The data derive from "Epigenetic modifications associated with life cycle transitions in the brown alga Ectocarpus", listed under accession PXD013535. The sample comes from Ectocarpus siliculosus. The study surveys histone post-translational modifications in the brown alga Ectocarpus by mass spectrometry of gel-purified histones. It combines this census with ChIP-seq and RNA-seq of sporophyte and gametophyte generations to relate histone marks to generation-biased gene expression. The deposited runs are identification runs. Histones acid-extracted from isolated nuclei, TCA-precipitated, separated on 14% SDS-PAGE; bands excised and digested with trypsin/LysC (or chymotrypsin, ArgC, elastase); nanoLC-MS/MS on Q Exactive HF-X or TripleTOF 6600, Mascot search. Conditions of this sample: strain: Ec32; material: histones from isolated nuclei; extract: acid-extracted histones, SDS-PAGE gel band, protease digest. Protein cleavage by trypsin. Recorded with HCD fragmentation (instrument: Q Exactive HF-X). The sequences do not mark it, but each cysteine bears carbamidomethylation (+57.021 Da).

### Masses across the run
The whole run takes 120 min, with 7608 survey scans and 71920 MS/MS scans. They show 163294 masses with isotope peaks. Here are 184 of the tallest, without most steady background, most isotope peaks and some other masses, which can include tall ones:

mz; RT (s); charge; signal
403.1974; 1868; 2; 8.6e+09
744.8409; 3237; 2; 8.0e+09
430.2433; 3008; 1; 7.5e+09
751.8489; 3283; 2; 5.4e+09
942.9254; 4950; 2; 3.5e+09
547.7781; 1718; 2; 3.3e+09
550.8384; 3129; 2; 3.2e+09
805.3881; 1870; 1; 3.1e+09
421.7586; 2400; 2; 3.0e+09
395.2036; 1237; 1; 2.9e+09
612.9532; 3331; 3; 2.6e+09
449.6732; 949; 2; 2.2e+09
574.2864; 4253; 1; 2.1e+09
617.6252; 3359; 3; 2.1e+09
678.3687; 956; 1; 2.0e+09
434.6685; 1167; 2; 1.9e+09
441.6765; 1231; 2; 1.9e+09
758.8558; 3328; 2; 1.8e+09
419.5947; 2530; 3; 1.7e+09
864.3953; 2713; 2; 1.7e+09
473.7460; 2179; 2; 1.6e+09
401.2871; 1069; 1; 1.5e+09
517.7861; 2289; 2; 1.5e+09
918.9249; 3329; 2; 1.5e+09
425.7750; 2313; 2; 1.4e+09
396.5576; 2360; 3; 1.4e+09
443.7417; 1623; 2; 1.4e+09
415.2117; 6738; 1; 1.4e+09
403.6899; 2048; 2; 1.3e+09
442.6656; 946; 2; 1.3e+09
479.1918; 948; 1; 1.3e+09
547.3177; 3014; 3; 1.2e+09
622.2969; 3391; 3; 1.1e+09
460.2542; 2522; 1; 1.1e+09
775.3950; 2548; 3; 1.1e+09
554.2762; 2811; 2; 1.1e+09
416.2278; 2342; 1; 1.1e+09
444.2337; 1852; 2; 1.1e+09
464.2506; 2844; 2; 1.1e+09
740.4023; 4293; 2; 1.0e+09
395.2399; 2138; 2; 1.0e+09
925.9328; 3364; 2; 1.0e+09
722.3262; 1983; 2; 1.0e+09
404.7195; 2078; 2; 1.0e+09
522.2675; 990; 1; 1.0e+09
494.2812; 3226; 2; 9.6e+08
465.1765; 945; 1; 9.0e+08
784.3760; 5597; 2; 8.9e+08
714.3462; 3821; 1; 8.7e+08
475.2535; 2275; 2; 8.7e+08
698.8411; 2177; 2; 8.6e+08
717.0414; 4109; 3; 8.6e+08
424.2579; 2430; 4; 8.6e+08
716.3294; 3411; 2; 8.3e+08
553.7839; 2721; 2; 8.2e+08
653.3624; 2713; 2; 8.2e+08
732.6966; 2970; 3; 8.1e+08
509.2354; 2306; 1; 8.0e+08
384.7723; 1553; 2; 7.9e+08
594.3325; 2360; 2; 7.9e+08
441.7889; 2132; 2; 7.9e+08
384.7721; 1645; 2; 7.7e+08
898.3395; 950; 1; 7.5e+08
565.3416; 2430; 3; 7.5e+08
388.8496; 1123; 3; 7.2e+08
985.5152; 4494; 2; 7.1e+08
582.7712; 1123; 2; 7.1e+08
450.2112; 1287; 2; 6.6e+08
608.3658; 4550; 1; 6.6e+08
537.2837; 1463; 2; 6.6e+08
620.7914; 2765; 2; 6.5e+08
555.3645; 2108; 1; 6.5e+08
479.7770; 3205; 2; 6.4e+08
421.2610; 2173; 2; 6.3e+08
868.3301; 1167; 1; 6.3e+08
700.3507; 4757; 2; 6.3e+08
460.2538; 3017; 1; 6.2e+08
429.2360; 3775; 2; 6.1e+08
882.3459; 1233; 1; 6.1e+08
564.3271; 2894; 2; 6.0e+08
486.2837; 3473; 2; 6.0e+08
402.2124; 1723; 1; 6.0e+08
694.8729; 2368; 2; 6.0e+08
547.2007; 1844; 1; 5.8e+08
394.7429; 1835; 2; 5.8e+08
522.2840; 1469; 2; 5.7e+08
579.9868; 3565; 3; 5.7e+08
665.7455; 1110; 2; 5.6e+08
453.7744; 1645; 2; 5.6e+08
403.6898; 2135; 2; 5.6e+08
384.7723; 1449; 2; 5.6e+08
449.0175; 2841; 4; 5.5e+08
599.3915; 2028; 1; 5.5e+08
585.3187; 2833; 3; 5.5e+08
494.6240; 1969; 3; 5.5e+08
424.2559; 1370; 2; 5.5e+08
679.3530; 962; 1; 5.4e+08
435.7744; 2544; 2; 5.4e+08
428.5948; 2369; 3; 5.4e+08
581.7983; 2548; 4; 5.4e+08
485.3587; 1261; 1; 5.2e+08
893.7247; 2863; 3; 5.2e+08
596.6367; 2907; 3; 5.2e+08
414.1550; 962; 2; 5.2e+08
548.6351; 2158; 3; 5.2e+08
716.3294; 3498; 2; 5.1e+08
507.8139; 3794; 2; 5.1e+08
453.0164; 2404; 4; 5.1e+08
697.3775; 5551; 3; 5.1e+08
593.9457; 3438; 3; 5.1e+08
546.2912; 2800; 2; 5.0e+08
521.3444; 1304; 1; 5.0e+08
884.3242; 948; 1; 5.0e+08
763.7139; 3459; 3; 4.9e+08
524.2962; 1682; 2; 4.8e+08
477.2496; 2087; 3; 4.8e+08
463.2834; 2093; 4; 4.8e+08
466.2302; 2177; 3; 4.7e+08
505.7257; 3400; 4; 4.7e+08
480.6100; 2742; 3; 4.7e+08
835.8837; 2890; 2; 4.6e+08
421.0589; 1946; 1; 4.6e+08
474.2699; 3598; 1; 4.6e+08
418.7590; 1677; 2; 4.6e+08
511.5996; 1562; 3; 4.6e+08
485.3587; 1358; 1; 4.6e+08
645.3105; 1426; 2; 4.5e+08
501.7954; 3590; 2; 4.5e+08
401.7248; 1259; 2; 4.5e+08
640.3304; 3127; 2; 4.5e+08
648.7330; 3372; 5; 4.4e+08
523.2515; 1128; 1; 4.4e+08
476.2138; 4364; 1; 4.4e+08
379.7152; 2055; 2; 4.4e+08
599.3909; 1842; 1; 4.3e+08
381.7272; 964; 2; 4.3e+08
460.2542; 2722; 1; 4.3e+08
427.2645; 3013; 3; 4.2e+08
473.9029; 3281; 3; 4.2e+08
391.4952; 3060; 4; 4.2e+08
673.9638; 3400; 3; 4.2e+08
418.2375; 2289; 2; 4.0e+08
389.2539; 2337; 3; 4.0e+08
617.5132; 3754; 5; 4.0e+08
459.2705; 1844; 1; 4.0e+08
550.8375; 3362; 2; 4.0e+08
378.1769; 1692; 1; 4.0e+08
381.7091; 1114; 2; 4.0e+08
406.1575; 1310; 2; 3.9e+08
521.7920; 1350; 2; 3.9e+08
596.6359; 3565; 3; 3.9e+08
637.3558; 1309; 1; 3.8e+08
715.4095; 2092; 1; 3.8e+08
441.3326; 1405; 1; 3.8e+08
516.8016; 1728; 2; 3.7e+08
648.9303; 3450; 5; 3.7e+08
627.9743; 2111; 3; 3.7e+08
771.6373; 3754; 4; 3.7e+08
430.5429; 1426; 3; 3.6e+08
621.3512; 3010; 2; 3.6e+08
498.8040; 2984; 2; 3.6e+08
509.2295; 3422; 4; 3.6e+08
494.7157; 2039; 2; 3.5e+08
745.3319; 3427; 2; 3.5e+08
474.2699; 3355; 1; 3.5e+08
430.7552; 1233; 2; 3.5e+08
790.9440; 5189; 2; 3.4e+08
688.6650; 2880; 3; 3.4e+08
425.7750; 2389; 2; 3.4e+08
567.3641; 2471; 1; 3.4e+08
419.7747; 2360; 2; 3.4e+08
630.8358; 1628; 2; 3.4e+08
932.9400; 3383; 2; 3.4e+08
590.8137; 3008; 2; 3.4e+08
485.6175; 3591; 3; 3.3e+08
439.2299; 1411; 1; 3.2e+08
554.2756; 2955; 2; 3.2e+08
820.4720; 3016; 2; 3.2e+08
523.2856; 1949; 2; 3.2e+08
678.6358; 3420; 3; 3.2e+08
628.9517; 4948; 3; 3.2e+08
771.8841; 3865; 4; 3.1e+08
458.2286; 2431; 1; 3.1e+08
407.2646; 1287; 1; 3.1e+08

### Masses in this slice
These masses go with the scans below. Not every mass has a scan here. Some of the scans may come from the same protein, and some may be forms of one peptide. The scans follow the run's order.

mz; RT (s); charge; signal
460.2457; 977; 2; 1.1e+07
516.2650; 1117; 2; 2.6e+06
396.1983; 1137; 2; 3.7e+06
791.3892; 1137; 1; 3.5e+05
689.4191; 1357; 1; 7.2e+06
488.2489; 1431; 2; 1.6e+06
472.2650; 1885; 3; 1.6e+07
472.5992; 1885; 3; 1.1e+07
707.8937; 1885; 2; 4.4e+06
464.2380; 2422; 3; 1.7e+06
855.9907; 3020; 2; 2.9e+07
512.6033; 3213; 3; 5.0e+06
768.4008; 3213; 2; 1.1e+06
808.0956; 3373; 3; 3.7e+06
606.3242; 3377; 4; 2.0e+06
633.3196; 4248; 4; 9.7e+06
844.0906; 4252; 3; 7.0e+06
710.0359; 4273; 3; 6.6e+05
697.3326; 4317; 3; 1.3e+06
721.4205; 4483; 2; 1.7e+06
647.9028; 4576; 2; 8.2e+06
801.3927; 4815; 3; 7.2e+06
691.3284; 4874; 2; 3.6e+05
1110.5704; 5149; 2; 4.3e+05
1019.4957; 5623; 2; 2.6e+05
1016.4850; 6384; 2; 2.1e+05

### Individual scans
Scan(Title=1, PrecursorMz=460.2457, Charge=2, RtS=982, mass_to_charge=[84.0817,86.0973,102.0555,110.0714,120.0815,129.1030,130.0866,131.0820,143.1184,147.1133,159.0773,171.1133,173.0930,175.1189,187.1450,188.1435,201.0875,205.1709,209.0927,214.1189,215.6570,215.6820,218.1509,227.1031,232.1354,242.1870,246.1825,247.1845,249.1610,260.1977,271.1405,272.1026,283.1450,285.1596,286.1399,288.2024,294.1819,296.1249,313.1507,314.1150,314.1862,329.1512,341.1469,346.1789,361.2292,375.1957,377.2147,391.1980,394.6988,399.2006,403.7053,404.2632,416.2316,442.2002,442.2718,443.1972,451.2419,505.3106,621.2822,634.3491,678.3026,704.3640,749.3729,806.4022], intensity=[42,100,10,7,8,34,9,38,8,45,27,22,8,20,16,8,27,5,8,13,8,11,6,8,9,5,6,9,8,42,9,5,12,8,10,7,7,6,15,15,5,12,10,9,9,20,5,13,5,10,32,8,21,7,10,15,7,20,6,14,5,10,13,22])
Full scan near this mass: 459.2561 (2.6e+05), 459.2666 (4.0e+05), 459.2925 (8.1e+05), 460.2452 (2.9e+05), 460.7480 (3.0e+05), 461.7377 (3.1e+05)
Annotation: 147.1133: y1 +K | 404.2632: y3 +TR | 505.3106: y4 +T | 634.3491: y5 +E | 375.1957: y6^2 +D | 806.4022: y7 +G | 403.7053: y7^2 | 171.1133: b2 +LG | 286.1399: b3 +D | 129.1030: y1-H2O | 130.0866: y1-NH3 | 394.6988: y7-H2O^2 | 143.1184: a2 | 451.2419: prec-H2O^2 | 84.0817: Imm-K-NH3 | 86.0973: Imm-L/I | 102.0555: Imm-E
Assignment: LGDETTRK
P(correct): 99%

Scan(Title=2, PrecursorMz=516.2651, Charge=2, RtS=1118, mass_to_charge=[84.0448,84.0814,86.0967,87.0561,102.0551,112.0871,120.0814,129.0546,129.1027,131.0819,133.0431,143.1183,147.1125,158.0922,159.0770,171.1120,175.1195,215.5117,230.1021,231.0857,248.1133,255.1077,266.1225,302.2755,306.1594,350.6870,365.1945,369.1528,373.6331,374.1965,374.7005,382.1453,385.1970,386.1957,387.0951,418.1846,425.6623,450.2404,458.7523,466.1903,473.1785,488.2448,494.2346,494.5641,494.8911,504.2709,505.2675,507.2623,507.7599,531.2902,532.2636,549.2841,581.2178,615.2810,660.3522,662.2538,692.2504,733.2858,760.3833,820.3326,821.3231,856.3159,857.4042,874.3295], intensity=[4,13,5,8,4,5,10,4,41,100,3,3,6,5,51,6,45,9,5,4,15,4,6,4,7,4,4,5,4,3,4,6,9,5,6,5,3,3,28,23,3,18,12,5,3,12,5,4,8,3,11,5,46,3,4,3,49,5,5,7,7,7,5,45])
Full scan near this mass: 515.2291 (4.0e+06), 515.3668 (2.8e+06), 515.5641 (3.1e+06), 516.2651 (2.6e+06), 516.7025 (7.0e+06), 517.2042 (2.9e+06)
Annotation: 175.1195: y1 +R | 531.2902: y4 +NLE | 760.3833: y6 +TQ | 458.7523: y7^2 +R | 615.2810: b5 | 857.4042: b7 +LE | 158.0922: y1-NH3 | 450.2404: y7-NH3^2 | 255.1077: b2-NH3 | 507.2623: prec-H2O^2 | 507.7599: prec-NH3^2 | 84.0448: Imm-E-H2O | 86.0967: Imm-L/I | 87.0561: Imm-N | 102.0551: Imm-E | 112.0871: Imm-R-NH3
Assignment: DRTQNLER
P(correct): 98%

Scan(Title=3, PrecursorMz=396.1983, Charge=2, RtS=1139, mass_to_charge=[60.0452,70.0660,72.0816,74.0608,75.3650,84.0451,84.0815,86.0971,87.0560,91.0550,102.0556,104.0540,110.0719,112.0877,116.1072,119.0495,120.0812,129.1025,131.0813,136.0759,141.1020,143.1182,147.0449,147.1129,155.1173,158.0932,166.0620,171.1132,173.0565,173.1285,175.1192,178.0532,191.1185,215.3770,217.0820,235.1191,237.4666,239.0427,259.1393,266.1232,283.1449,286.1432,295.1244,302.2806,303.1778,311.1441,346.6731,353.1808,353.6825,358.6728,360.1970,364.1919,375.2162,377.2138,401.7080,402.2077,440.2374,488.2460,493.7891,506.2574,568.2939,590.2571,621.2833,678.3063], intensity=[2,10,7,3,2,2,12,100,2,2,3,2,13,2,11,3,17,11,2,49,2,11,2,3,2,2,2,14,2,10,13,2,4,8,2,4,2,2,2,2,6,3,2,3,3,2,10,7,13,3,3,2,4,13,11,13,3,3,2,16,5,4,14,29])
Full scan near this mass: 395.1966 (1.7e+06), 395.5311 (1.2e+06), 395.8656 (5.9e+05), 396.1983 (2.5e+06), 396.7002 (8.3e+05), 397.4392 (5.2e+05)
Relative to scan 1, the neutral mass is about 128.09 Da lighter. Recurring here: that scan's b2 and b3. Shifted by that mass, divided by the ion's charge: that scan's y4 to 377.2138 (y3 here), y5 to 506.2574 (y4 here), y6^2 to 311.1441 (y5^2 here), y7 to 678.3063 (y6 here).
Annotation: 175.1192: y1 +R | 377.2138: y3 +TT | 506.2574: y4 +E | 621.2833: y5 +D | 311.1441: y5^2 | 678.3063: y6 +G | 171.1132: b2 +LG | 286.1432: b3 +D | 158.0932: y1-NH3 | 259.1393: y2-NH3 | 488.2460: y4-H2O | 143.1182: a2 | 173.0565: GD internal | 74.0608: Imm-T | 84.0451: Imm-E-H2O | 86.0971: Imm-L/I | 102.0556: Imm-E | 112.0877: Imm-R-NH3
Assignment: LGDETTR
P(correct): 98%

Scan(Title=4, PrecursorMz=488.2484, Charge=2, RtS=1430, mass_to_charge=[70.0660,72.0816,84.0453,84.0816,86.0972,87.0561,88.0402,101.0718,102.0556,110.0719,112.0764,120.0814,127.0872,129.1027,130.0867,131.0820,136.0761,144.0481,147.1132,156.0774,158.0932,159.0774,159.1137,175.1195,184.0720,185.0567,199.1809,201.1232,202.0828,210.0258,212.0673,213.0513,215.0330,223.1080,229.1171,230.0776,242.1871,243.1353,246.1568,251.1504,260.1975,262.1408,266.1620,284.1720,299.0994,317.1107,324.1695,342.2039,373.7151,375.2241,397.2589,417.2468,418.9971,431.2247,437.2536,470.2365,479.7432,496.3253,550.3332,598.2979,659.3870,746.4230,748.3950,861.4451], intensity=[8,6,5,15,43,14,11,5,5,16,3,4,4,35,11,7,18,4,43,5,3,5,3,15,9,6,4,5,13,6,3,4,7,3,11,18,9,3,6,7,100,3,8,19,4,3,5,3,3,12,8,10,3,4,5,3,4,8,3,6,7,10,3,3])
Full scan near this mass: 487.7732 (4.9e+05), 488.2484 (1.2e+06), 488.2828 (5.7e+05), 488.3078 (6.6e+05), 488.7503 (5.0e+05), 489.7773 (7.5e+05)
Annotation: 147.1132: y1 +K | 284.1720: y2 +H | 397.2589: y3 +L | 496.3253: y4 +V | 659.3870: y5 +Y | 746.4230: y6 +S | 373.7151: y6^2 | 861.4451: y7 +D | 431.2247: y7^2 | 230.0776: b2 +ND | 317.1107: b3 +S | 129.1027: y1-H2O | 130.0867: y1-NH3 | 266.1620: y2-H2O | 212.0673: b2-H2O | 213.0513: b2-NH3 | 299.0994: b3-H2O | 87.0561: a1 | 202.0828: a2 | 479.7432: prec-NH3^2 | 251.1504: LH internal | 72.0816: Imm-V | 84.0816: Imm-K-NH3 | 86.0972: Imm-L/I | 88.0402: Imm-D | 110.0719: Imm-H | 136.0761: Imm-Y
Assignment: NDSYVLHK
P(correct): 99%

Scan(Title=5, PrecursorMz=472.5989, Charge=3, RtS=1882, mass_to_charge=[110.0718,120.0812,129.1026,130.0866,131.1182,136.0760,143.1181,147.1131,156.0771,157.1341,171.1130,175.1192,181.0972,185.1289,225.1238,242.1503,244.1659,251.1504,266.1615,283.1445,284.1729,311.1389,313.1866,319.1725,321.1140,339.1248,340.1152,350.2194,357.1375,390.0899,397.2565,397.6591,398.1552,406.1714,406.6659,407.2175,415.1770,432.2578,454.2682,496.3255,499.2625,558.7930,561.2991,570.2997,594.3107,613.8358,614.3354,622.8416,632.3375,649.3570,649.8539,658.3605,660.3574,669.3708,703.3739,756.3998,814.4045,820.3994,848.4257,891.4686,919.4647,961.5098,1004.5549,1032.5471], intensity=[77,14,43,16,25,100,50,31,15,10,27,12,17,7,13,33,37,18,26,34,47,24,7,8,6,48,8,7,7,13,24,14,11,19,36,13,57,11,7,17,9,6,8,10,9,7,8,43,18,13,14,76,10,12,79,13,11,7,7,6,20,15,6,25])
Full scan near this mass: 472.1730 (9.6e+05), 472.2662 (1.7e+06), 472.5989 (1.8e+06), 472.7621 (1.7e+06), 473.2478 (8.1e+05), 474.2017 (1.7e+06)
Annotation: 147.1131: y1 +K | 284.1729: y2 +H | 397.2565: y3 +L | 496.3255: y4 +V | 622.8416: y10^2 | 658.3605: y11^2 +A | 171.1130: b2 +VA | 669.3708: b6 | 756.3998: b7 +S | 919.4647: b8 +Y | 129.1026: y1-H2O | 130.0866: y1-NH3 | 266.1615: y2-H2O | 613.8358: y10-H2O^2 | 649.3570: y11-H2O^2 | 649.8539: y11-NH3^2 | 143.1181: a2 | 891.4686: a8 | 157.1341: AL-CO internal | 185.1289: AL internal | 251.1504: LH internal | 350.2194: VLH internal | 499.2625: LRND internal | 110.0718: Imm-H | 136.0760: Imm-Y | 614.3354: y10-H2O^2 13C
Assignment: VALRNDSYVLHK via the M+1 peak
P(correct): 99%

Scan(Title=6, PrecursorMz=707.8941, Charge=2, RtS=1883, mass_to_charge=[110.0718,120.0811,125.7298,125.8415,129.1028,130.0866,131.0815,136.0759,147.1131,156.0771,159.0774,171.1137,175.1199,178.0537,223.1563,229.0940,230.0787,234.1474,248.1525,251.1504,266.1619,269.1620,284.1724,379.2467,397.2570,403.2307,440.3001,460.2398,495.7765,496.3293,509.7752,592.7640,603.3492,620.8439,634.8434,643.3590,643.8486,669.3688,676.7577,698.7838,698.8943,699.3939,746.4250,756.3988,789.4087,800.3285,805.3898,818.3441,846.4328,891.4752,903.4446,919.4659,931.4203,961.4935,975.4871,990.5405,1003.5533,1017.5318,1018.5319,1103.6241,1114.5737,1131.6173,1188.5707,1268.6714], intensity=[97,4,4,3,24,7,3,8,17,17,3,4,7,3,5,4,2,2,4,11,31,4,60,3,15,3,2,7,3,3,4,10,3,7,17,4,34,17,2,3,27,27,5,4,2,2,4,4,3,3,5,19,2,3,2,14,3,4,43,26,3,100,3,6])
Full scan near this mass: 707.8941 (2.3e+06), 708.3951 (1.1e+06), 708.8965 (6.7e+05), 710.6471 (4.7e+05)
Relative to scan 4, the neutral mass is about 439.29 Da heavier. The peaks in common include that scan's y1, y2, y3, y4 and y6. Shifted by that mass: that scan's b2 to 669.3688 (b6 here), b3 to 756.3988 (b7 here).
Annotation: 147.1131: y1 +K | 284.1724: y2 +H | 397.2570: y3 +L | 496.3293: y4 +V | 746.4250: y6 +SY | 975.4871: y8 +ND | 171.1137: b2 +VA | 440.3001: b4 +LR | 669.3688: b6 +ND | 756.3988: b7 +S | 919.4659: b8 +Y | 460.2398: b8^2 | 1018.5319: b9 +V | 509.7752: b9^2 | 1131.6173: b10 +L | 1268.6714: b11 +H | 634.8434: b11^2 | 129.1028: y1-H2O | 130.0866: y1-NH3 | 266.1619: y2-H2O | 379.2467: y3-H2O | 891.4752: a8 | 990.5405: a9 | 1103.6241: a10 | 698.8943: prec-H2O^2 | 699.3939: prec-NH3^2 | 223.1563: LH-CO internal | 230.0787: ND internal | 251.1504: LH internal | 110.0718: Imm-H | 136.0759: Imm-Y
Assignment: VALRNDSYVLHK
P(correct): 99%

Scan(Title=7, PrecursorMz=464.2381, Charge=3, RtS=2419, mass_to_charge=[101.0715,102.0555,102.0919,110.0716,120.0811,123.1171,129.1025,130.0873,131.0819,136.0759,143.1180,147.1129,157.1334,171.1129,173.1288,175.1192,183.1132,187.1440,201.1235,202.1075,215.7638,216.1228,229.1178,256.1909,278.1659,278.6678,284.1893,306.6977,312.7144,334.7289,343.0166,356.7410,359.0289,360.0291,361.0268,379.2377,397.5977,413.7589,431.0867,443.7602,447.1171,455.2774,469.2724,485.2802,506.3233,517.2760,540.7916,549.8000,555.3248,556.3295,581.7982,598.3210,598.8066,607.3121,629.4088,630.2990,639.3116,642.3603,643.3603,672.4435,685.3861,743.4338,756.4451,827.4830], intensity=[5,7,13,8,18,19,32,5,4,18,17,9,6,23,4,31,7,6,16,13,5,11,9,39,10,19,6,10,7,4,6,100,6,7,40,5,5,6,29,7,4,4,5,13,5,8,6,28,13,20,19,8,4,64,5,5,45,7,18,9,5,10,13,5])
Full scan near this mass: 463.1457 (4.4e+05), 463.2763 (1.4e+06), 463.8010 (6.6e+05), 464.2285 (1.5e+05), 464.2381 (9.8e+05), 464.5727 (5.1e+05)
Annotation: 175.1192: y1 +R | 379.2377: y6^2 | 443.7602: y7^2 +E | 517.2760: y8^2 +M[Oxidation] | 581.7982: y9^2 +E | 639.3116: y10^2 +D | 229.1178: b2 +ID | 485.2802: y8-CH4SO^2 | 549.8000: y9-CH4SO^2 | 607.3121: y10-CH4SO^2 | 201.1235: a2 | 102.0555: Imm-E
Assignment: IDEM[Oxidation]ELVVRDR
P(correct): 99%

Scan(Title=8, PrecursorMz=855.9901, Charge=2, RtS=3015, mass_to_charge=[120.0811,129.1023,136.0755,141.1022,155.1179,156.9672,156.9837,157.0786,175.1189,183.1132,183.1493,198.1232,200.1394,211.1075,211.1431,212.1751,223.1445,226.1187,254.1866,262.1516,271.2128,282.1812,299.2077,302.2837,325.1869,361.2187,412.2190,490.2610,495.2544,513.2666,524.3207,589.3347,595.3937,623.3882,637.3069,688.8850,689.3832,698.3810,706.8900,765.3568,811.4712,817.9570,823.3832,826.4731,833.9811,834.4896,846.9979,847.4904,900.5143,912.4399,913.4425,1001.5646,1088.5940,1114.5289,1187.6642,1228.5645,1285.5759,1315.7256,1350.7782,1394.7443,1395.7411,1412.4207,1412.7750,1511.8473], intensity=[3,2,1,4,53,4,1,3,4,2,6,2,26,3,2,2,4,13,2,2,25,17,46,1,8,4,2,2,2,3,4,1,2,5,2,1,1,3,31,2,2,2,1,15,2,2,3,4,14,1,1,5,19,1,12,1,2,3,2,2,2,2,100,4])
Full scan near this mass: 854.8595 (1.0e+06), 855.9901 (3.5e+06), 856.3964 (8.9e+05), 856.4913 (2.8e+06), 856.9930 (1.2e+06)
Annotation: none made
Assignment: no reliable match

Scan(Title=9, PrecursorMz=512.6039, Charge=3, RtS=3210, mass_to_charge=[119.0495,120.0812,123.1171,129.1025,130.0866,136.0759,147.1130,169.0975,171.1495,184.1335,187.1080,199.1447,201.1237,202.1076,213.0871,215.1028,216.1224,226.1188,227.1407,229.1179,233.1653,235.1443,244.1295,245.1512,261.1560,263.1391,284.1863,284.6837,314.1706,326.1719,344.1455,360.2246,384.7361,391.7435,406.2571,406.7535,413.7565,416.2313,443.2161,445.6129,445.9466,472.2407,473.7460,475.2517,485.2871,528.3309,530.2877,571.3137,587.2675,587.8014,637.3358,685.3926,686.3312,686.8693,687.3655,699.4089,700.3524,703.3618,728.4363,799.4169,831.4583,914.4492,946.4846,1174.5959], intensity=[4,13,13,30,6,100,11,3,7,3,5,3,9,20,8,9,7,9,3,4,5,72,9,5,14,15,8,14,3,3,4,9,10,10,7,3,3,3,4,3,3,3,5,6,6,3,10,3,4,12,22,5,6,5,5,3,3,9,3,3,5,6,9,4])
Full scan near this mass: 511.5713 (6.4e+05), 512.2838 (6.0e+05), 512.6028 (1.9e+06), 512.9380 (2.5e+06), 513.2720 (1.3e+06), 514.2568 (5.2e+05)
Annotation: 147.1130: y1 +K | 261.1560: y2 +N | 360.2246: y3 +V | 475.2517: y4 +D | 703.3618: y6 +DI | 831.4583: y7 +K | 416.2313: y7^2 | 946.4846: y8 +D | 473.7460: y8^2 | 530.2877: y9^2 +I | 1174.5959: y10 +D | 587.8014: y10^2 | 637.3358: y11^2 +V | 686.8693: y12^2 +V | 263.1391: b2 +YV | 129.1025: y1-H2O | 130.0866: y1-NH3 | 244.1295: y2-NH3 | 571.3137: y5-NH3 | 686.3312: y6-NH3 | 235.1443: a2 | 171.1495: VV-CO internal | 187.1080: VD-CO internal | 199.1447: VV internal | 201.1237: DI-CO internal | 215.1028: VD internal | 229.1179: DI internal | 314.1706: VVD internal | 344.1455: DID internal | 443.2161: VDID internal | 472.2407: DIDK internal | 136.0759: Imm-Y | 687.3655: y12^2 13C
Assignment: YVVDIDKDIDVNK
P(correct): 99%

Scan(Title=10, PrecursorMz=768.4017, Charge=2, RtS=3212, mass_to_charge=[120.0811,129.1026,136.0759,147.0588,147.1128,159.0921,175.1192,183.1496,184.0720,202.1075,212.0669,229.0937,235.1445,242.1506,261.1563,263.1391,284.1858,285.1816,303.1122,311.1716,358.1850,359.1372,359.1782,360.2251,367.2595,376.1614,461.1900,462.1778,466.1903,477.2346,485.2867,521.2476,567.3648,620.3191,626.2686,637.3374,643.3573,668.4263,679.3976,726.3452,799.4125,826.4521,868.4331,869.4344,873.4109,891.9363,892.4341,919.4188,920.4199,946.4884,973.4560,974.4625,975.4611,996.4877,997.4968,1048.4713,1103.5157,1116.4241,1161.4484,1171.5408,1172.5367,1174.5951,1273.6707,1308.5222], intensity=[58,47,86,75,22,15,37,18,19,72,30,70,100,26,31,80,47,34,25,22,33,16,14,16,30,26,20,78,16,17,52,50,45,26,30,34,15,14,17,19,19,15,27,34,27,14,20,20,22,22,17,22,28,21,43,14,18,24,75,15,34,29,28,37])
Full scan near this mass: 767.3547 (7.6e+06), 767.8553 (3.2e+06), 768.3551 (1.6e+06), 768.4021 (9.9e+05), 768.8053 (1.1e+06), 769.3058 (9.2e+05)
Same neutral mass as scan 9, at another charge and at about the same time. Recurring here: scan 9's b2, y1, y2, y3, y8, y10 and y11^2.
Annotation: 147.1128: y1 +K | 261.1563: y2 +N | 360.2251: y3 +V | 946.4884: y8 | 1174.5951: y10 +DI | 1273.6707: y11 +V | 637.3374: y11^2 | 263.1391: b2 +YV | 477.2346: b4 +VD | 129.1026: y1-H2O | 235.1445: a2 | 136.0759: Imm-Y
Assignment: YVVDIDKDIDVNK
P(correct): 99%

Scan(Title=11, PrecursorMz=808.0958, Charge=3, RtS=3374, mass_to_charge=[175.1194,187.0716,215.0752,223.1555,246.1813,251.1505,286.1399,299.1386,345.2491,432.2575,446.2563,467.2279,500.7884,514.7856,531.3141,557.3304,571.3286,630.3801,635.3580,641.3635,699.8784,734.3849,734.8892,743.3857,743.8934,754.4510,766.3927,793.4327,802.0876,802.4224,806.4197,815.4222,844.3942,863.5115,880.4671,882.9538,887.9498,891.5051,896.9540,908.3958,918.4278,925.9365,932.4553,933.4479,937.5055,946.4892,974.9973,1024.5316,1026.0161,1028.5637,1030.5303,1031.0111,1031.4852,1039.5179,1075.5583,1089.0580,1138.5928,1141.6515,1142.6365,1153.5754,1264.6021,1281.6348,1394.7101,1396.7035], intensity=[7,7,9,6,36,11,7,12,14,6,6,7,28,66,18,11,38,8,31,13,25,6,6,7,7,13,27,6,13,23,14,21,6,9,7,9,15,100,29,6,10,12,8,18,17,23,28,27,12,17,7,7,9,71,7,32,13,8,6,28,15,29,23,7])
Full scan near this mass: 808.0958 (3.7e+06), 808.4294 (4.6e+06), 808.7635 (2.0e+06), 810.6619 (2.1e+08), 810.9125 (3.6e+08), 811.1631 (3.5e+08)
Annotation: 246.1813: y2 +VK | 345.2491: y3 +V | 531.3141: y5 +GE | 630.3801: y6 +V | 937.5055: y9 +GSY | 1024.5316: y10 +S | 1153.5754: y11 +E | 1281.6348: y12 +Q | 1394.7101: y13 +L | 766.3927: y14^2 +H | 641.3635: b5 | 754.4510: b6 +L | 891.5051: b7 +H | 446.2563: b7^2 | 1028.5637: b8 +H | 514.7856: b8^2 | 1141.6515: b9 +L | 571.3286: b9^2 | 635.3580: b10^2 +Q | 699.8784: b11^2 +E | 815.4222: b14^2 +SGS | 896.9540: b15^2 +Y | 946.4892: b16^2 +V | 974.9973: b17^2 +G | 1039.5179: b18^2 +E | 1089.0580: b19^2 +V | 1138.5928: b20^2 +V | 1264.6021: y12-NH3 | 882.9538: y16-NH3^2 | 734.3849: b12-H2O^2 | 806.4197: b14-H2O^2 | 887.9498: b15-H2O^2 | 1031.0111: b18-NH3^2 | 863.5115: a7 | 802.0876: prec-H2O^3 | 802.4224: prec-NH3^3 | 187.0716: GE internal | 223.1555: LH-CO internal | 251.1505: LH internal | 286.1399: VGE internal | 734.8892: b12-H2O^2 13C
Assignment: LLREELHHLQESGSYVGEVVK
P(correct): 99%

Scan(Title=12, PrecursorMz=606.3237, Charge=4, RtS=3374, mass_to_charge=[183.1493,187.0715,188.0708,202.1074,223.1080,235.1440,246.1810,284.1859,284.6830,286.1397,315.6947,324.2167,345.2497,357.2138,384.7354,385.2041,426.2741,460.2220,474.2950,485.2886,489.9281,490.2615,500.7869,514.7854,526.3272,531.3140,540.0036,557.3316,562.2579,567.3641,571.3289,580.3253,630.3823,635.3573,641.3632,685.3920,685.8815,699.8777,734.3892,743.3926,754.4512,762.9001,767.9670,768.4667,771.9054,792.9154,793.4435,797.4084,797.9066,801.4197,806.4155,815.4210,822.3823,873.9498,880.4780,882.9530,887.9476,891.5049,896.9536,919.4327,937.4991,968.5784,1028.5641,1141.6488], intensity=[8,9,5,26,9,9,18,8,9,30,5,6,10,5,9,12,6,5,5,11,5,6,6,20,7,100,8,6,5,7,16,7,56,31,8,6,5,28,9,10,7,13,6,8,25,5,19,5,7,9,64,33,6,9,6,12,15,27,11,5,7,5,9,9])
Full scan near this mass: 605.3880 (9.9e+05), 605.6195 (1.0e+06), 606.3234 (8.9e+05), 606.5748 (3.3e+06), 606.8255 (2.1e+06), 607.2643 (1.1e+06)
The same neutral mass as scan 11, in a different charge state and at about the same time. Shared peaks include scan 11's b11^2, b14^2, b15^2, y2, y3, y5, y6 and y9.
Annotation: 246.1810: y2 +VK | 345.2497: y3 +V | 474.2950: y4 +E | 531.3140: y5 +G | 630.3823: y6 +V | 315.6947: y6^2 | 793.4435: y7 +Y | 880.4780: y8 +S | 937.4991: y9 +G | 641.3632: b5 | 754.4512: b6 +L | 891.5049: b7 +H | 1028.5641: b8 +H | 514.7854: b8^2 | 1141.6488: b9 +L | 571.3289: b9^2 | 635.3573: b10^2 +Q | 699.8777: b11^2 +E | 743.3926: b12^2 +S | 771.9054: b13^2 +G | 815.4210: b14^2 +S | 896.9536: b15^2 +Y | 882.9530: y16-NH3^2 | 734.3892: b12-H2O^2 | 762.9001: b13-H2O^2 | 806.4155: b14-H2O^2 | 887.9476: b15-H2O^2 | 187.0715: GE internal | 286.1397: VGE internal
Assignment: LLREELHHLQESGSYVGEVVK
P(correct): 99%

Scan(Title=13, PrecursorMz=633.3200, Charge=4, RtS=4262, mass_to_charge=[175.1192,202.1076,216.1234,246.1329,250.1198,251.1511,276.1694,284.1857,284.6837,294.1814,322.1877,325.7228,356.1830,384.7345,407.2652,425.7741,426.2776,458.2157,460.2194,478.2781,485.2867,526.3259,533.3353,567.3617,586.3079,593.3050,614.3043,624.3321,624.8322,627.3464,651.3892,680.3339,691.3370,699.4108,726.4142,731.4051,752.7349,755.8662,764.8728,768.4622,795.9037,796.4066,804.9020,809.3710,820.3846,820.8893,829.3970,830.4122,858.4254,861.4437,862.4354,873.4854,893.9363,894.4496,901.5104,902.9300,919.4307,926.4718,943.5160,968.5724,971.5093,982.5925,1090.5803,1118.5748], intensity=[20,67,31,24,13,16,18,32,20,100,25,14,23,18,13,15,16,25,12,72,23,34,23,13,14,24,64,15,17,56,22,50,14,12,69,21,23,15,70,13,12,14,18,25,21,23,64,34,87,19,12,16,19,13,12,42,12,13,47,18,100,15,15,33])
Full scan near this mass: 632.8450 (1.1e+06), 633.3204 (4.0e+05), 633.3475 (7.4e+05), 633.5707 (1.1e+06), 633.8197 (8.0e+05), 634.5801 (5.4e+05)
Annotation: 175.1192: y1 +R | 322.1877: y2 +F | 478.2781: y4 +GV | 593.3050: y5 +D | 680.3339: y6 +S | 691.3370: y12^2 | 764.8728: y13^2 +F | 829.3970: y14^2 +E | 902.9300: y15^2 +F | 627.3464: b6 | 726.4142: b7 +V | 873.4854: b8 +F | 804.9020: b14^2 | 861.4437: b15^2 +L | 755.8662: y13-H2O^2 | 820.3846: y14-H2O^2 | 820.8893: y14-NH3^2 | 795.9037: b14-H2O^2 | 796.4066: b14-H2O^2 13C
Assignment: KAQLGEVFEFDRTSLESDGVFR
P(correct): 99%
Further peaks fit a co-eluting peptide: RWDGVPFIFK, 2+, precursor 632.84. Ions: 294.1814: y2 | 407.2652: y3 | 458.2157: b3 | 614.3043: b5 | 651.3892: y5 | 858.4254: b7 | 971.5093: b8 | 1118.5748: b9

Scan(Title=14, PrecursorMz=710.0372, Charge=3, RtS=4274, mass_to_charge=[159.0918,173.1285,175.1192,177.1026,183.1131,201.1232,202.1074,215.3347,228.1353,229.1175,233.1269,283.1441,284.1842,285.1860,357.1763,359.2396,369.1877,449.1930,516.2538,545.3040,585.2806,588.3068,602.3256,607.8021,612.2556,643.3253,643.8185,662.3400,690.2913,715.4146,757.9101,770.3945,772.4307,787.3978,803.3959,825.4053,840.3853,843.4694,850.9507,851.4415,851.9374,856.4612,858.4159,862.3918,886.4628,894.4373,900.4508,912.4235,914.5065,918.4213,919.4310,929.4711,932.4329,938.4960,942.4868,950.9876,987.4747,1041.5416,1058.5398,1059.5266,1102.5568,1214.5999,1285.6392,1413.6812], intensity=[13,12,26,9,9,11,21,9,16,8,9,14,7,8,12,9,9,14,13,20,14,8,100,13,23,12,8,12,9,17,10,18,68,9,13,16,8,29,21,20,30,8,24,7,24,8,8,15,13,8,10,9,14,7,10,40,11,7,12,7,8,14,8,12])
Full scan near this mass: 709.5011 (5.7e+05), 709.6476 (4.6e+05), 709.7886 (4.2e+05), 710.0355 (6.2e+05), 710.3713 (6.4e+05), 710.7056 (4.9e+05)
Annotation: 175.1192: y1 +R | 359.2396: y3 +AI | 545.3040: y5 +GE | 602.3256: y6 +G | 715.4146: y7 +L | 772.4307: y8 +G | 843.4694: y9 +A | 914.5065: y10 +A | 757.9101: y15^2 | 850.9507: y16^2 +W | 886.4628: y17^2 +A | 950.9876: y18^2 +E | 228.1353: b3 +AGV | 357.1763: b4 +E | 770.3945: b7 +AWR | 938.4960: b9 +PA | 1214.5999: b11 +FE | 607.8021: b11^2 | 1285.6392: b12 +A | 643.3253: b12^2 | 1413.6812: b14 +AG | 942.4868: y18-NH3^2 | 201.1232: VE-CO internal | 229.1175: VE internal | 159.0918: Imm-W
Assignment: AGVEAWRPAFEAAGLGGEAIR
P(correct): 99%

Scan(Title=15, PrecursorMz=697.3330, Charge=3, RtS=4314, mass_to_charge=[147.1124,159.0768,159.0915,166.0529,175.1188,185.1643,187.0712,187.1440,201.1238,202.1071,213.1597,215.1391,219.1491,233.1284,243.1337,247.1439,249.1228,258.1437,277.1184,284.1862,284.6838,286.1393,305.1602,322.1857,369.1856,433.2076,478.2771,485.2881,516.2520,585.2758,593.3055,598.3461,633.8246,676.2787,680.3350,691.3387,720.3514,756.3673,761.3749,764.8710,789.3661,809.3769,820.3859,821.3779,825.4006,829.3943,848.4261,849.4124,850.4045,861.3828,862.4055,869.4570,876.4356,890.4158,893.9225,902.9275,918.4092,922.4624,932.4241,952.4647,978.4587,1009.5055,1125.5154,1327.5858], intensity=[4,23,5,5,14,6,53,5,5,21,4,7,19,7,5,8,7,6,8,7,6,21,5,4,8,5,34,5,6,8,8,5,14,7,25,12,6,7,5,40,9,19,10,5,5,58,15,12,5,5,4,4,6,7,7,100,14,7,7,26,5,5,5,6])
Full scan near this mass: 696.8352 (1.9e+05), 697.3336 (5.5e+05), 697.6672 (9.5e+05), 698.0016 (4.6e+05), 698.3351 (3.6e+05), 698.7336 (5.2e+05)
Against scan 13, this peptide measures about 440.27 Da lighter. The peaks in common include scan 13's y2, y4, y5, y6, y12^2, y13^2, y14^2 and y15^2. Moved by the same mass: scan 13's b6 to 187.0712 (b2 here), b7 to 286.1393 (b3 here), b8 to 433.2076 (b4 here).
Annotation: 175.1188: y1 +R | 322.1857: y2 +F | 478.2771: y4 +GV | 593.3055: y5 +D | 680.3350: y6 +S | 809.3769: y7 +E | 922.4624: y8 +L | 633.8246: y11^2 +RTS | 691.3387: y12^2 +D | 764.8710: y13^2 +F | 829.3943: y14^2 +E | 902.9275: y15^2 +F | 952.4647: y16^2 +V | 187.0712: b2 +GE | 286.1393: b3 +V | 433.2076: b4 +F | 305.1602: y2-NH3 | 820.3859: y14-H2O^2 | 893.9225: y15-H2O^2 | 159.0768: a2 | 258.1437: a3 | 201.1238: SL internal | 215.1391: LE-CO internal | 219.1491: VF-CO internal | 243.1337: LE internal | 247.1439: VF internal | 249.1228: FE-CO internal | 277.1184: FE internal
Assignment: GEVFEFDRTSLESDGVFR
P(correct): 99%

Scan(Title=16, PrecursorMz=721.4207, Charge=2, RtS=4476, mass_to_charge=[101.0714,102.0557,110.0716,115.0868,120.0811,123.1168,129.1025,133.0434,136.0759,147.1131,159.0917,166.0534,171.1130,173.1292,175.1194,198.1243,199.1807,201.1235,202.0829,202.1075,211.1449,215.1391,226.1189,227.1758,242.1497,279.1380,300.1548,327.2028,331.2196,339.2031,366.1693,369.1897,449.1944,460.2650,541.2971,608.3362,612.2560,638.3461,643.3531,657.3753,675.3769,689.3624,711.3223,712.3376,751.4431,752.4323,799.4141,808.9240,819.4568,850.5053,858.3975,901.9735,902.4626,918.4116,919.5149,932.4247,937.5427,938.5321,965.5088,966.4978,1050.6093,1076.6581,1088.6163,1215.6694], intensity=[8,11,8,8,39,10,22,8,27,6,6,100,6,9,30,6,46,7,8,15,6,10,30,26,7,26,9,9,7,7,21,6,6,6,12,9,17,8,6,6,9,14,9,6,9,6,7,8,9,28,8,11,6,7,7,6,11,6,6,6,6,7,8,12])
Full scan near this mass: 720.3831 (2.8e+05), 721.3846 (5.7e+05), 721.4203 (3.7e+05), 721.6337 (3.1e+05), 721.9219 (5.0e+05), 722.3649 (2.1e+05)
Annotation: 166.0534: y1 +M[Oxidation] | 279.1380: y2 +L | 366.1693: y3 +S | 675.3769: y6 +PLV | 1215.6694: y11 | 608.3362: y11^2 | 227.1758: b2 +IL | 102.0557: y1-CH4SO | 215.1391: y2-CH4SO | 199.1807: a2 | 327.2028: PTK internal | 541.2971: PTKVD internal
Assignment: ILPTKVDPLVSLM[Oxidation]
P(correct): 65%

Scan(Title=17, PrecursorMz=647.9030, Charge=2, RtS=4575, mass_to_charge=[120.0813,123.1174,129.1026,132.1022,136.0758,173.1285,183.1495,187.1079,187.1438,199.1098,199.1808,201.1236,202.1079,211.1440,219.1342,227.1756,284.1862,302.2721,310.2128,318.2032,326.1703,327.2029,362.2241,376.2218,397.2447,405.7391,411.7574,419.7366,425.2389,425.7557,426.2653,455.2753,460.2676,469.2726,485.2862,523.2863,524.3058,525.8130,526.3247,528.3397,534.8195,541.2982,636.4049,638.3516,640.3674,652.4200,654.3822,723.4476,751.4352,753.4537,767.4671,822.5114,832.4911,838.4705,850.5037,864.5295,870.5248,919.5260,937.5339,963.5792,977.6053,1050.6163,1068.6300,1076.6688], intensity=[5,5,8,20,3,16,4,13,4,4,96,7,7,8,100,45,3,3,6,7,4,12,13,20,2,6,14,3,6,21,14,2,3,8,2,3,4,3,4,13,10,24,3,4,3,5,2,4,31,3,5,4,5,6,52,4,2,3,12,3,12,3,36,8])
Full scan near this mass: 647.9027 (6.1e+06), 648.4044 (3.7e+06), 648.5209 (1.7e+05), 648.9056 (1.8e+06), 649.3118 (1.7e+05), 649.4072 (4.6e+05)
Annotation: 132.1022: y1 +L | 219.1342: y2 +S | 318.2032: y3 +V | 528.3397: y5 +PL | 870.5248: y8 +KVD | 1068.6300: y10 +PT | 534.8195: y10^2 | 227.1756: b2 +IL | 767.4671: b7 | 977.6053: b9 +PL | 1076.6688: b10 +V | 201.1236: y2-H2O | 1050.6163: y10-H2O | 525.8130: y10-H2O^2 | 199.1808: a2 | 183.1495: LP-CO internal | 187.1079: VS internal | 199.1098: PT internal | 211.1440: LP internal | 310.2128: PLV internal | 326.1703: DPL internal | 327.2029: PTK internal | 397.2447: PLVS internal | 425.2389: VDPL internal | 541.2982: PTKVD internal | 638.3516: PTKVDP internal
Assignment: ILPTKVDPLVSL
P(correct): 99%

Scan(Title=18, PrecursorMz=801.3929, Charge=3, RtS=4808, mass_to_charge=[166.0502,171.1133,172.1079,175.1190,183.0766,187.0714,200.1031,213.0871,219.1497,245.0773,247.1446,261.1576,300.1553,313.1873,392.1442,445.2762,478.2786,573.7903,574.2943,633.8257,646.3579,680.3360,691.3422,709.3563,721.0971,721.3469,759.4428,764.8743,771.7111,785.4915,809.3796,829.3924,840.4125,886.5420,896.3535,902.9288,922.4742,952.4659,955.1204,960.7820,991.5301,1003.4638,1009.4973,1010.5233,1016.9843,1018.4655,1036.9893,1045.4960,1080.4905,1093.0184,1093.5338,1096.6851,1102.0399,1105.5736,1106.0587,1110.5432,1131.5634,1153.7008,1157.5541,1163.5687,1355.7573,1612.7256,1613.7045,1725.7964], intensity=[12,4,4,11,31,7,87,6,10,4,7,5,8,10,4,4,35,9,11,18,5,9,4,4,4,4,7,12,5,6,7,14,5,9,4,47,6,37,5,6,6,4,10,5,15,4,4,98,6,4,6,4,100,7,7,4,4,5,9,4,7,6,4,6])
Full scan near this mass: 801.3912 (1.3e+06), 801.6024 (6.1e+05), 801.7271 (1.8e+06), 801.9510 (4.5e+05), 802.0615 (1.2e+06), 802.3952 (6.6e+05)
Relative to scan 13, this peptide measures about 128.09 Da lighter. Shared peaks include scan 13's y1, y4, y6, y12^2, y13^2, y14^2 and y15^2.
Annotation: 175.1190: y1 +R | 478.2786: y4 +GVF | 680.3360: y6 +SD | 809.3796: y7 +E | 1009.4973: y9 +SL | 1110.5432: y10 +T | 633.8257: y11^2 +R | 691.3422: y12^2 +D | 764.8743: y13^2 +F | 829.3924: y14^2 +E | 902.9288: y15^2 +F | 952.4659: y16^2 +V | 1016.9843: y17^2 +E | 1045.4960: y18^2 +G | 1102.0399: y19^2 +L | 200.1031: b2 +AQ | 313.1873: b3 +L | 1036.9893: y18-NH3^2 | 1157.5541: y20-NH3^2 | 183.0766: b2-NH3 | 172.1079: a2 | 171.1133: LG internal | 187.0714: GE internal | 219.1497: VF-CO internal | 247.1446: VF internal | 300.1553: LGE internal | 392.1442: EFD internal
Assignment: AQLGEVFEFDRTSLESDGVFR
P(correct): 99%

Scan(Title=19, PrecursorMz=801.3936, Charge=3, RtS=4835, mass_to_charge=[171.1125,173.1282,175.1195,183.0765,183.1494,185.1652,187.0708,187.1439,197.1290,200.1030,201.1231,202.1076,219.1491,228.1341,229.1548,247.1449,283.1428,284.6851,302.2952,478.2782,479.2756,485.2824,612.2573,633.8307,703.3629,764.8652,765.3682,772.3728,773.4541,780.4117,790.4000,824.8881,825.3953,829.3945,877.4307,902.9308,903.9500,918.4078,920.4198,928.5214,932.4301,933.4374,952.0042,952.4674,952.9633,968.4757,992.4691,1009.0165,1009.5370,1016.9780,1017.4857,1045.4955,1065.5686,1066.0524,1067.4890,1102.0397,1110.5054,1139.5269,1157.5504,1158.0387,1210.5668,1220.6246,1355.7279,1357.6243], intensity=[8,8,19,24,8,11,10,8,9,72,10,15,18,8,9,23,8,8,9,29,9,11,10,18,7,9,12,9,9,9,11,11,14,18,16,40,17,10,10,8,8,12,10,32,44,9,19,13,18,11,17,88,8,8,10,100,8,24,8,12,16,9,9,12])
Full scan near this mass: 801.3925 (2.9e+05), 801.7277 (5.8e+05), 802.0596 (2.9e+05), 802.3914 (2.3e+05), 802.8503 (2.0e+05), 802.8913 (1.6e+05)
The same precursor as scan 18 and at about the same time. The peaks in common include that scan's y4, y11^2, y14^2, y15^2, y16^2, y17^2, y18^2 and y19^2.
Annotation: 175.1195: y1 +R | 478.2782: y4 +GVF | 633.8307: y11^2 | 829.3945: y14^2 +EFD | 902.9308: y15^2 +F | 952.4674: y16^2 +V | 1016.9780: y17^2 +E | 1045.4955: y18^2 +G | 1102.0397: y19^2 +L | 200.1030: b2 +AQ | 992.4691: y9-NH3 | 1157.5504: y20-NH3^2 | 183.0765: b2-NH3 | 171.1125: LG internal | 173.1282: SL-CO internal | 187.0708: GE internal | 201.1231: SL internal | 219.1491: VF-CO internal | 247.1449: VF internal | 952.9633: y16^2 13C | 1017.4857: y17^2 13C
Assignment: AQLGEVFEFDRTSLESDGVFR
P(correct): 99%

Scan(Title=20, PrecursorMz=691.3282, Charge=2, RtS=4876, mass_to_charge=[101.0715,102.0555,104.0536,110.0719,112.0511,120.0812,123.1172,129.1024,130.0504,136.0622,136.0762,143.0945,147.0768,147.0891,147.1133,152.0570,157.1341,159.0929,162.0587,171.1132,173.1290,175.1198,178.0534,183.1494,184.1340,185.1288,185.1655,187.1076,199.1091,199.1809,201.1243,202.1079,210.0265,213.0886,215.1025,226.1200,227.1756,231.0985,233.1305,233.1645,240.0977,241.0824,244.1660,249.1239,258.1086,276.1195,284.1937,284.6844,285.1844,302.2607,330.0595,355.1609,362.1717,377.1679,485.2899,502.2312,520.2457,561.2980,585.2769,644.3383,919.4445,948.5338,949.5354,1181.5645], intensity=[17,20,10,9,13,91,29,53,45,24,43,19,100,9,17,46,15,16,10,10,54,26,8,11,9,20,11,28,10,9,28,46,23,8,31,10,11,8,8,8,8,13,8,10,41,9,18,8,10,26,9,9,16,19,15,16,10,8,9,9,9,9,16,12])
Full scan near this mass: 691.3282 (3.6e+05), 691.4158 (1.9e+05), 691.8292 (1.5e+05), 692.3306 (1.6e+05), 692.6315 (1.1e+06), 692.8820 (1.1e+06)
Annotation: 147.0768: y1 +Q | 276.1195: y2 +E | 377.1679: y3 +T | 919.4445: y9 | 215.1025: b2 +DV | 362.1717: b3 +F | 520.2457: b5 +TG | 130.0504: y1-NH3 | 258.1086: y2-H2O | 502.2312: b5-H2O | 187.1076: a2 | 101.0715: Imm-Q | 102.0555: Imm-E | 120.0812: Imm-F
Assignment: DVFTGIGSEVTEQ
P(correct): 99%

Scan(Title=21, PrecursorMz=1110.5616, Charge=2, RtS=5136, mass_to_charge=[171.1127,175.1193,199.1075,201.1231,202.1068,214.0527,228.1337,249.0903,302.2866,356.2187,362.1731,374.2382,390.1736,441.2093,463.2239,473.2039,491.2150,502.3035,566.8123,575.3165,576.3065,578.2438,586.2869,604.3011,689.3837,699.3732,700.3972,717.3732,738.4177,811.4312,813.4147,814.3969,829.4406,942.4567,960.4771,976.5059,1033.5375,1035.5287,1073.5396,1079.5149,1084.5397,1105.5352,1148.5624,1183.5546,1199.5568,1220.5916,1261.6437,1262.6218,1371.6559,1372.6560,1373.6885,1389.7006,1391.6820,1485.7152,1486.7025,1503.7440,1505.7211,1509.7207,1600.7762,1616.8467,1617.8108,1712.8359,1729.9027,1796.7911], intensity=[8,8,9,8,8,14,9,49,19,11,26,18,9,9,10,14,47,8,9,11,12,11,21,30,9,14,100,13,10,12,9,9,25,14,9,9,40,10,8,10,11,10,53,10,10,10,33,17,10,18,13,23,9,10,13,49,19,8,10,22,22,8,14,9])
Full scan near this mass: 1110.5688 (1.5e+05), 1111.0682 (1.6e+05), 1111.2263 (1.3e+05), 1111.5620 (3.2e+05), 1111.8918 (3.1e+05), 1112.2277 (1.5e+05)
Annotation: 374.2382: y3 +NIK | 502.3035: y4 +Q | 700.3972: y6 +PT | 829.4406: y7 +E | 976.5059: y8 +F | 1033.5375: y9 +G | 1148.5624: y10 +D | 1261.6437: y11 +L | 1389.7006: y12 +Q | 1503.7440: y13 +N | 1616.8467: y14 +L | 1729.9027: y15 +L | 249.0903: b2 +TM[Oxidation] | 362.1731: b3 +L | 491.2150: b4 +E | 604.3011: b5 +L | 717.3732: b6 +L | 1391.6820: b12 | 1617.8108: b14 +EP | 811.4312: y7-H2O | 1372.6560: y12-NH3 | 1485.7152: y13-H2O | 1486.7025: y13-NH3 | 473.2039: b4-H2O | 586.2869: b5-H2O | 699.3732: b6-H2O | 813.4147: b7-H2O | 814.3969: b7-NH3 | 942.4567: b8-NH3 | 1373.6885: b12-H2O | 1600.7762: b14-NH3 | 463.2239: a4 | 576.3065: a5 | 171.1127: PT-CO internal | 199.1075: PT internal | 228.1337: LN internal | 356.2187: LEL internal | 441.2093: PTQN internal
Assignment: TM[Oxidation]LELLNQLDGFEPTQNIK
P(correct): 99%

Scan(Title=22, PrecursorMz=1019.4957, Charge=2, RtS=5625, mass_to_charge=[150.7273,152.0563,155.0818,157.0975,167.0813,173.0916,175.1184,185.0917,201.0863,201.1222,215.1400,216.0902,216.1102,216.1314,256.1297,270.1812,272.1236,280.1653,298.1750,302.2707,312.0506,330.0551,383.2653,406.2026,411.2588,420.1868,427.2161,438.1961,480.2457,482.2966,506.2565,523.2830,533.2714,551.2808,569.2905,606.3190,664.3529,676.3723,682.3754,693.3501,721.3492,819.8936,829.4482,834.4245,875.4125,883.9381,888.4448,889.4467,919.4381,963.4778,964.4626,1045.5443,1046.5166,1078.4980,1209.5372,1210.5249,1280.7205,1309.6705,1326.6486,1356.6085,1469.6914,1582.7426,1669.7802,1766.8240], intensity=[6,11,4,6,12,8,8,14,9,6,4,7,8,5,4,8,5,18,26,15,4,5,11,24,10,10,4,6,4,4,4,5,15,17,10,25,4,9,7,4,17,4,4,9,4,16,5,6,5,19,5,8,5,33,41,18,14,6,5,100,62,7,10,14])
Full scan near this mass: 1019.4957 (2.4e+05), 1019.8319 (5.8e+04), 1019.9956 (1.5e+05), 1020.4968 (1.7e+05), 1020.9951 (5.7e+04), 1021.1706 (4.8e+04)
Annotation: 175.1184: y1 +R | 406.2026: y4 +GSS | 606.3190: y6 +SI | 721.3492: y7 +D | 834.4245: y8 +I | 963.4778: y9 +E | 1078.4980: y10 +D | 1209.5372: y11 +M | 1356.6085: y12 +F | 1469.6914: y13 +I | 883.9381: y16^2 +PSI | 201.0863: b2 +EA | 272.1236: b3 +A | 569.2905: b6 +PSI | 682.3754: b7 +I | 829.4482: b8 +F | 875.4125: y16-NH3^2 | 438.1961: b5-H2O | 551.2808: b6-H2O | 173.0916: a2 | 157.0975: PS-CO internal | 167.0813: PS-H2O internal | 185.0917: PS internal | 201.1222: SI internal | 256.1297: APS internal | 280.1653: PSI-H2O internal | 298.1750: PSI internal | 411.2588: PSII internal
Assignment: EAAPSIIFMDEIDSIGSSR
P(correct): 99%

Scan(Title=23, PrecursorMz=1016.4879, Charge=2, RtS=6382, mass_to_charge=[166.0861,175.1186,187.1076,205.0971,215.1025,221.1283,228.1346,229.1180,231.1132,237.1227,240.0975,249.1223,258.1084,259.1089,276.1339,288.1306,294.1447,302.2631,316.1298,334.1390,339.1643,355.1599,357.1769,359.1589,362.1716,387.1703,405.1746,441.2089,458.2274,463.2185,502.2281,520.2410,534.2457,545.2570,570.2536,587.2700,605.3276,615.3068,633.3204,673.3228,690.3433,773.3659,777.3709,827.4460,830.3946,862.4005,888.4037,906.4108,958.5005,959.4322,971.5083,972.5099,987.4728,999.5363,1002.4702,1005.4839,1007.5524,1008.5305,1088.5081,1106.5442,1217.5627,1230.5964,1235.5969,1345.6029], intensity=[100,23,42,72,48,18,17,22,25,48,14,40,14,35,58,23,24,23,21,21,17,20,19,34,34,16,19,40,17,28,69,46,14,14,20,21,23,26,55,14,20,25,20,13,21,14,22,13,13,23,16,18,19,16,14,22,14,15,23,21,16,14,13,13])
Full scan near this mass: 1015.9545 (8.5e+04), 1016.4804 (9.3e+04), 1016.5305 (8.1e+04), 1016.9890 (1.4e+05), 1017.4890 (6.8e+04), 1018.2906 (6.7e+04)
Relative to scan 20, the neutral mass is about 650.32 Da heavier. Recurring here: that scan's b2, b3 and b5.
Annotation: 166.0861: y1 +F | 237.1227: y2 +A | 294.1447: y3 +G | 441.2089: y4 +F | 570.2536: y5 +E | 215.1025: b2 +DV | 362.1716: b3 +F | 463.2185: b4 +T | 520.2410: b5 +G | 633.3204: b6 +I | 690.3433: b7 +G | 777.3709: b8 +S | 906.4108: b9 +E | 1005.4839: b10 +V | 1106.5442: b11 +T | 1235.5969: b12 +E | 276.1339: y3-H2O | 502.2281: b5-H2O | 615.3068: b6-H2O | 888.4037: b9-H2O | 987.4728: b10-H2O | 1088.5081: b11-H2O | 1217.5627: b12-H2O | 1345.6029: b13-H2O | 187.1076: a2 | 605.3276: a6 | 205.0971: FG internal | 221.1283: FT-CO internal | 228.1346: QV internal | 229.1180: EV internal | 231.1132: FT-H2O internal | 240.0975: EQ-H2O internal | 249.1223: FT internal | 258.1084: EQ internal | 316.1298: EFG-H2O internal | 334.1390: EFG internal | 339.1643: EQV-H2O internal | 357.1769: EQV internal | 405.1746: EFGA internal | 458.2274: VTEQ internal
Assignment: DVFTGIGSEVTEQVEFGAF
P(correct): 90%

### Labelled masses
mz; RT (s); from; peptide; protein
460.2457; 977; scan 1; LGDETTRK; psbB
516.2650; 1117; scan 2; DRTQNLER; AAA+ ATPase domain-containing protein (D8LKV9)
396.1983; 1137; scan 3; LGDETTR; psbB
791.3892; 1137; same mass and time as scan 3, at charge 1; LGDETTR; psbB
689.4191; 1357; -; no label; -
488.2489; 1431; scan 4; NDSYVLHK; AAA+ ATPase domain-containing protein (D8LKV9)
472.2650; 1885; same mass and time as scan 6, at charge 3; VALRNDSYVLHK; AAA+ ATPase domain-containing protein (D8LKV9)
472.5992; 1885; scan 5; VALRNDSYVLHK via the M+1 peak; AAA+ ATPase domain-containing protein (D8LKV9)
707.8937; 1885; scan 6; VALRNDSYVLHK; AAA+ ATPase domain-containing protein (D8LKV9)
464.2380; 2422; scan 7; IDEM[Oxidation]ELVVRDR; AAA+ ATPase domain-containing protein (D8LKV9)
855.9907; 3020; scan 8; no label; -
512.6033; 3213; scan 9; YVVDIDKDIDVNK; AAA+ ATPase domain-containing protein (D8LKV9)
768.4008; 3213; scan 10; YVVDIDKDIDVNK; AAA+ ATPase domain-containing protein (D8LKV9)
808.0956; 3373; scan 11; LLREELHHLQESGSYVGEVVK; AAA+ ATPase domain-containing protein (D8LKV9)
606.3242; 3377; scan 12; LLREELHHLQESGSYVGEVVK; AAA+ ATPase domain-containing protein (D8LKV9)
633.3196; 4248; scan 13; KAQLGEVFEFDRTSLESDGVFR; psbB
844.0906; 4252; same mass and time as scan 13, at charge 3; KAQLGEVFEFDRTSLESDGVFR; psbB
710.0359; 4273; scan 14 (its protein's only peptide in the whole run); AGVEAWRPAFEAAGLGGEAIR; EcxA zinc-binding domain-containing protein (D8LLX5) (rests on one peptide)
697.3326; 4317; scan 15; GEVFEFDRTSLESDGVFR; psbB
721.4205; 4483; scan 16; ILPTKVDPLVSLM[Oxidation] (uncertain); AAA+ ATPase domain-containing protein (D8LKV9), if the peptide is right
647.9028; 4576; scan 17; ILPTKVDPLVSL; AAA+ ATPase domain-containing protein (D8LKV9)
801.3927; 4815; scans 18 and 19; AQLGEVFEFDRTSLESDGVFR; psbB
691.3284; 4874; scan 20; DVFTGIGSEVTEQ; psbB
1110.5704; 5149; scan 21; TM[Oxidation]LELLNQLDGFEPTQNIK; AAA+ ATPase domain-containing protein (D8LKV9)
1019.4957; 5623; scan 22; EAAPSIIFMDEIDSIGSSR; AAA+ ATPase domain-containing protein (D8LKV9)
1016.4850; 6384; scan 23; DVFTGIGSEVTEQVEFGAF; psbB

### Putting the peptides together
- Scans 1, 3, 13, 15, 18, 19, 20 and 23: 7 peptides of Photosystem II CP47 reaction center protein (psbB, D1J718). These scans cover residues 424-445, 478-496 and 499-506 of its 510 residues.
- Scans 2, 4, 5, 6, 7, 9, 10, 11, 12, 17, 21 and 22: 9 peptides of AAA+ ATPase domain-containing protein (Esi_0031_0072, D8LKV9). These scans cover residues 20-36, 50-70, 87-99, 106-129, 232-250 and 264-282 of its 398 residues. Scan 16 may belong here too.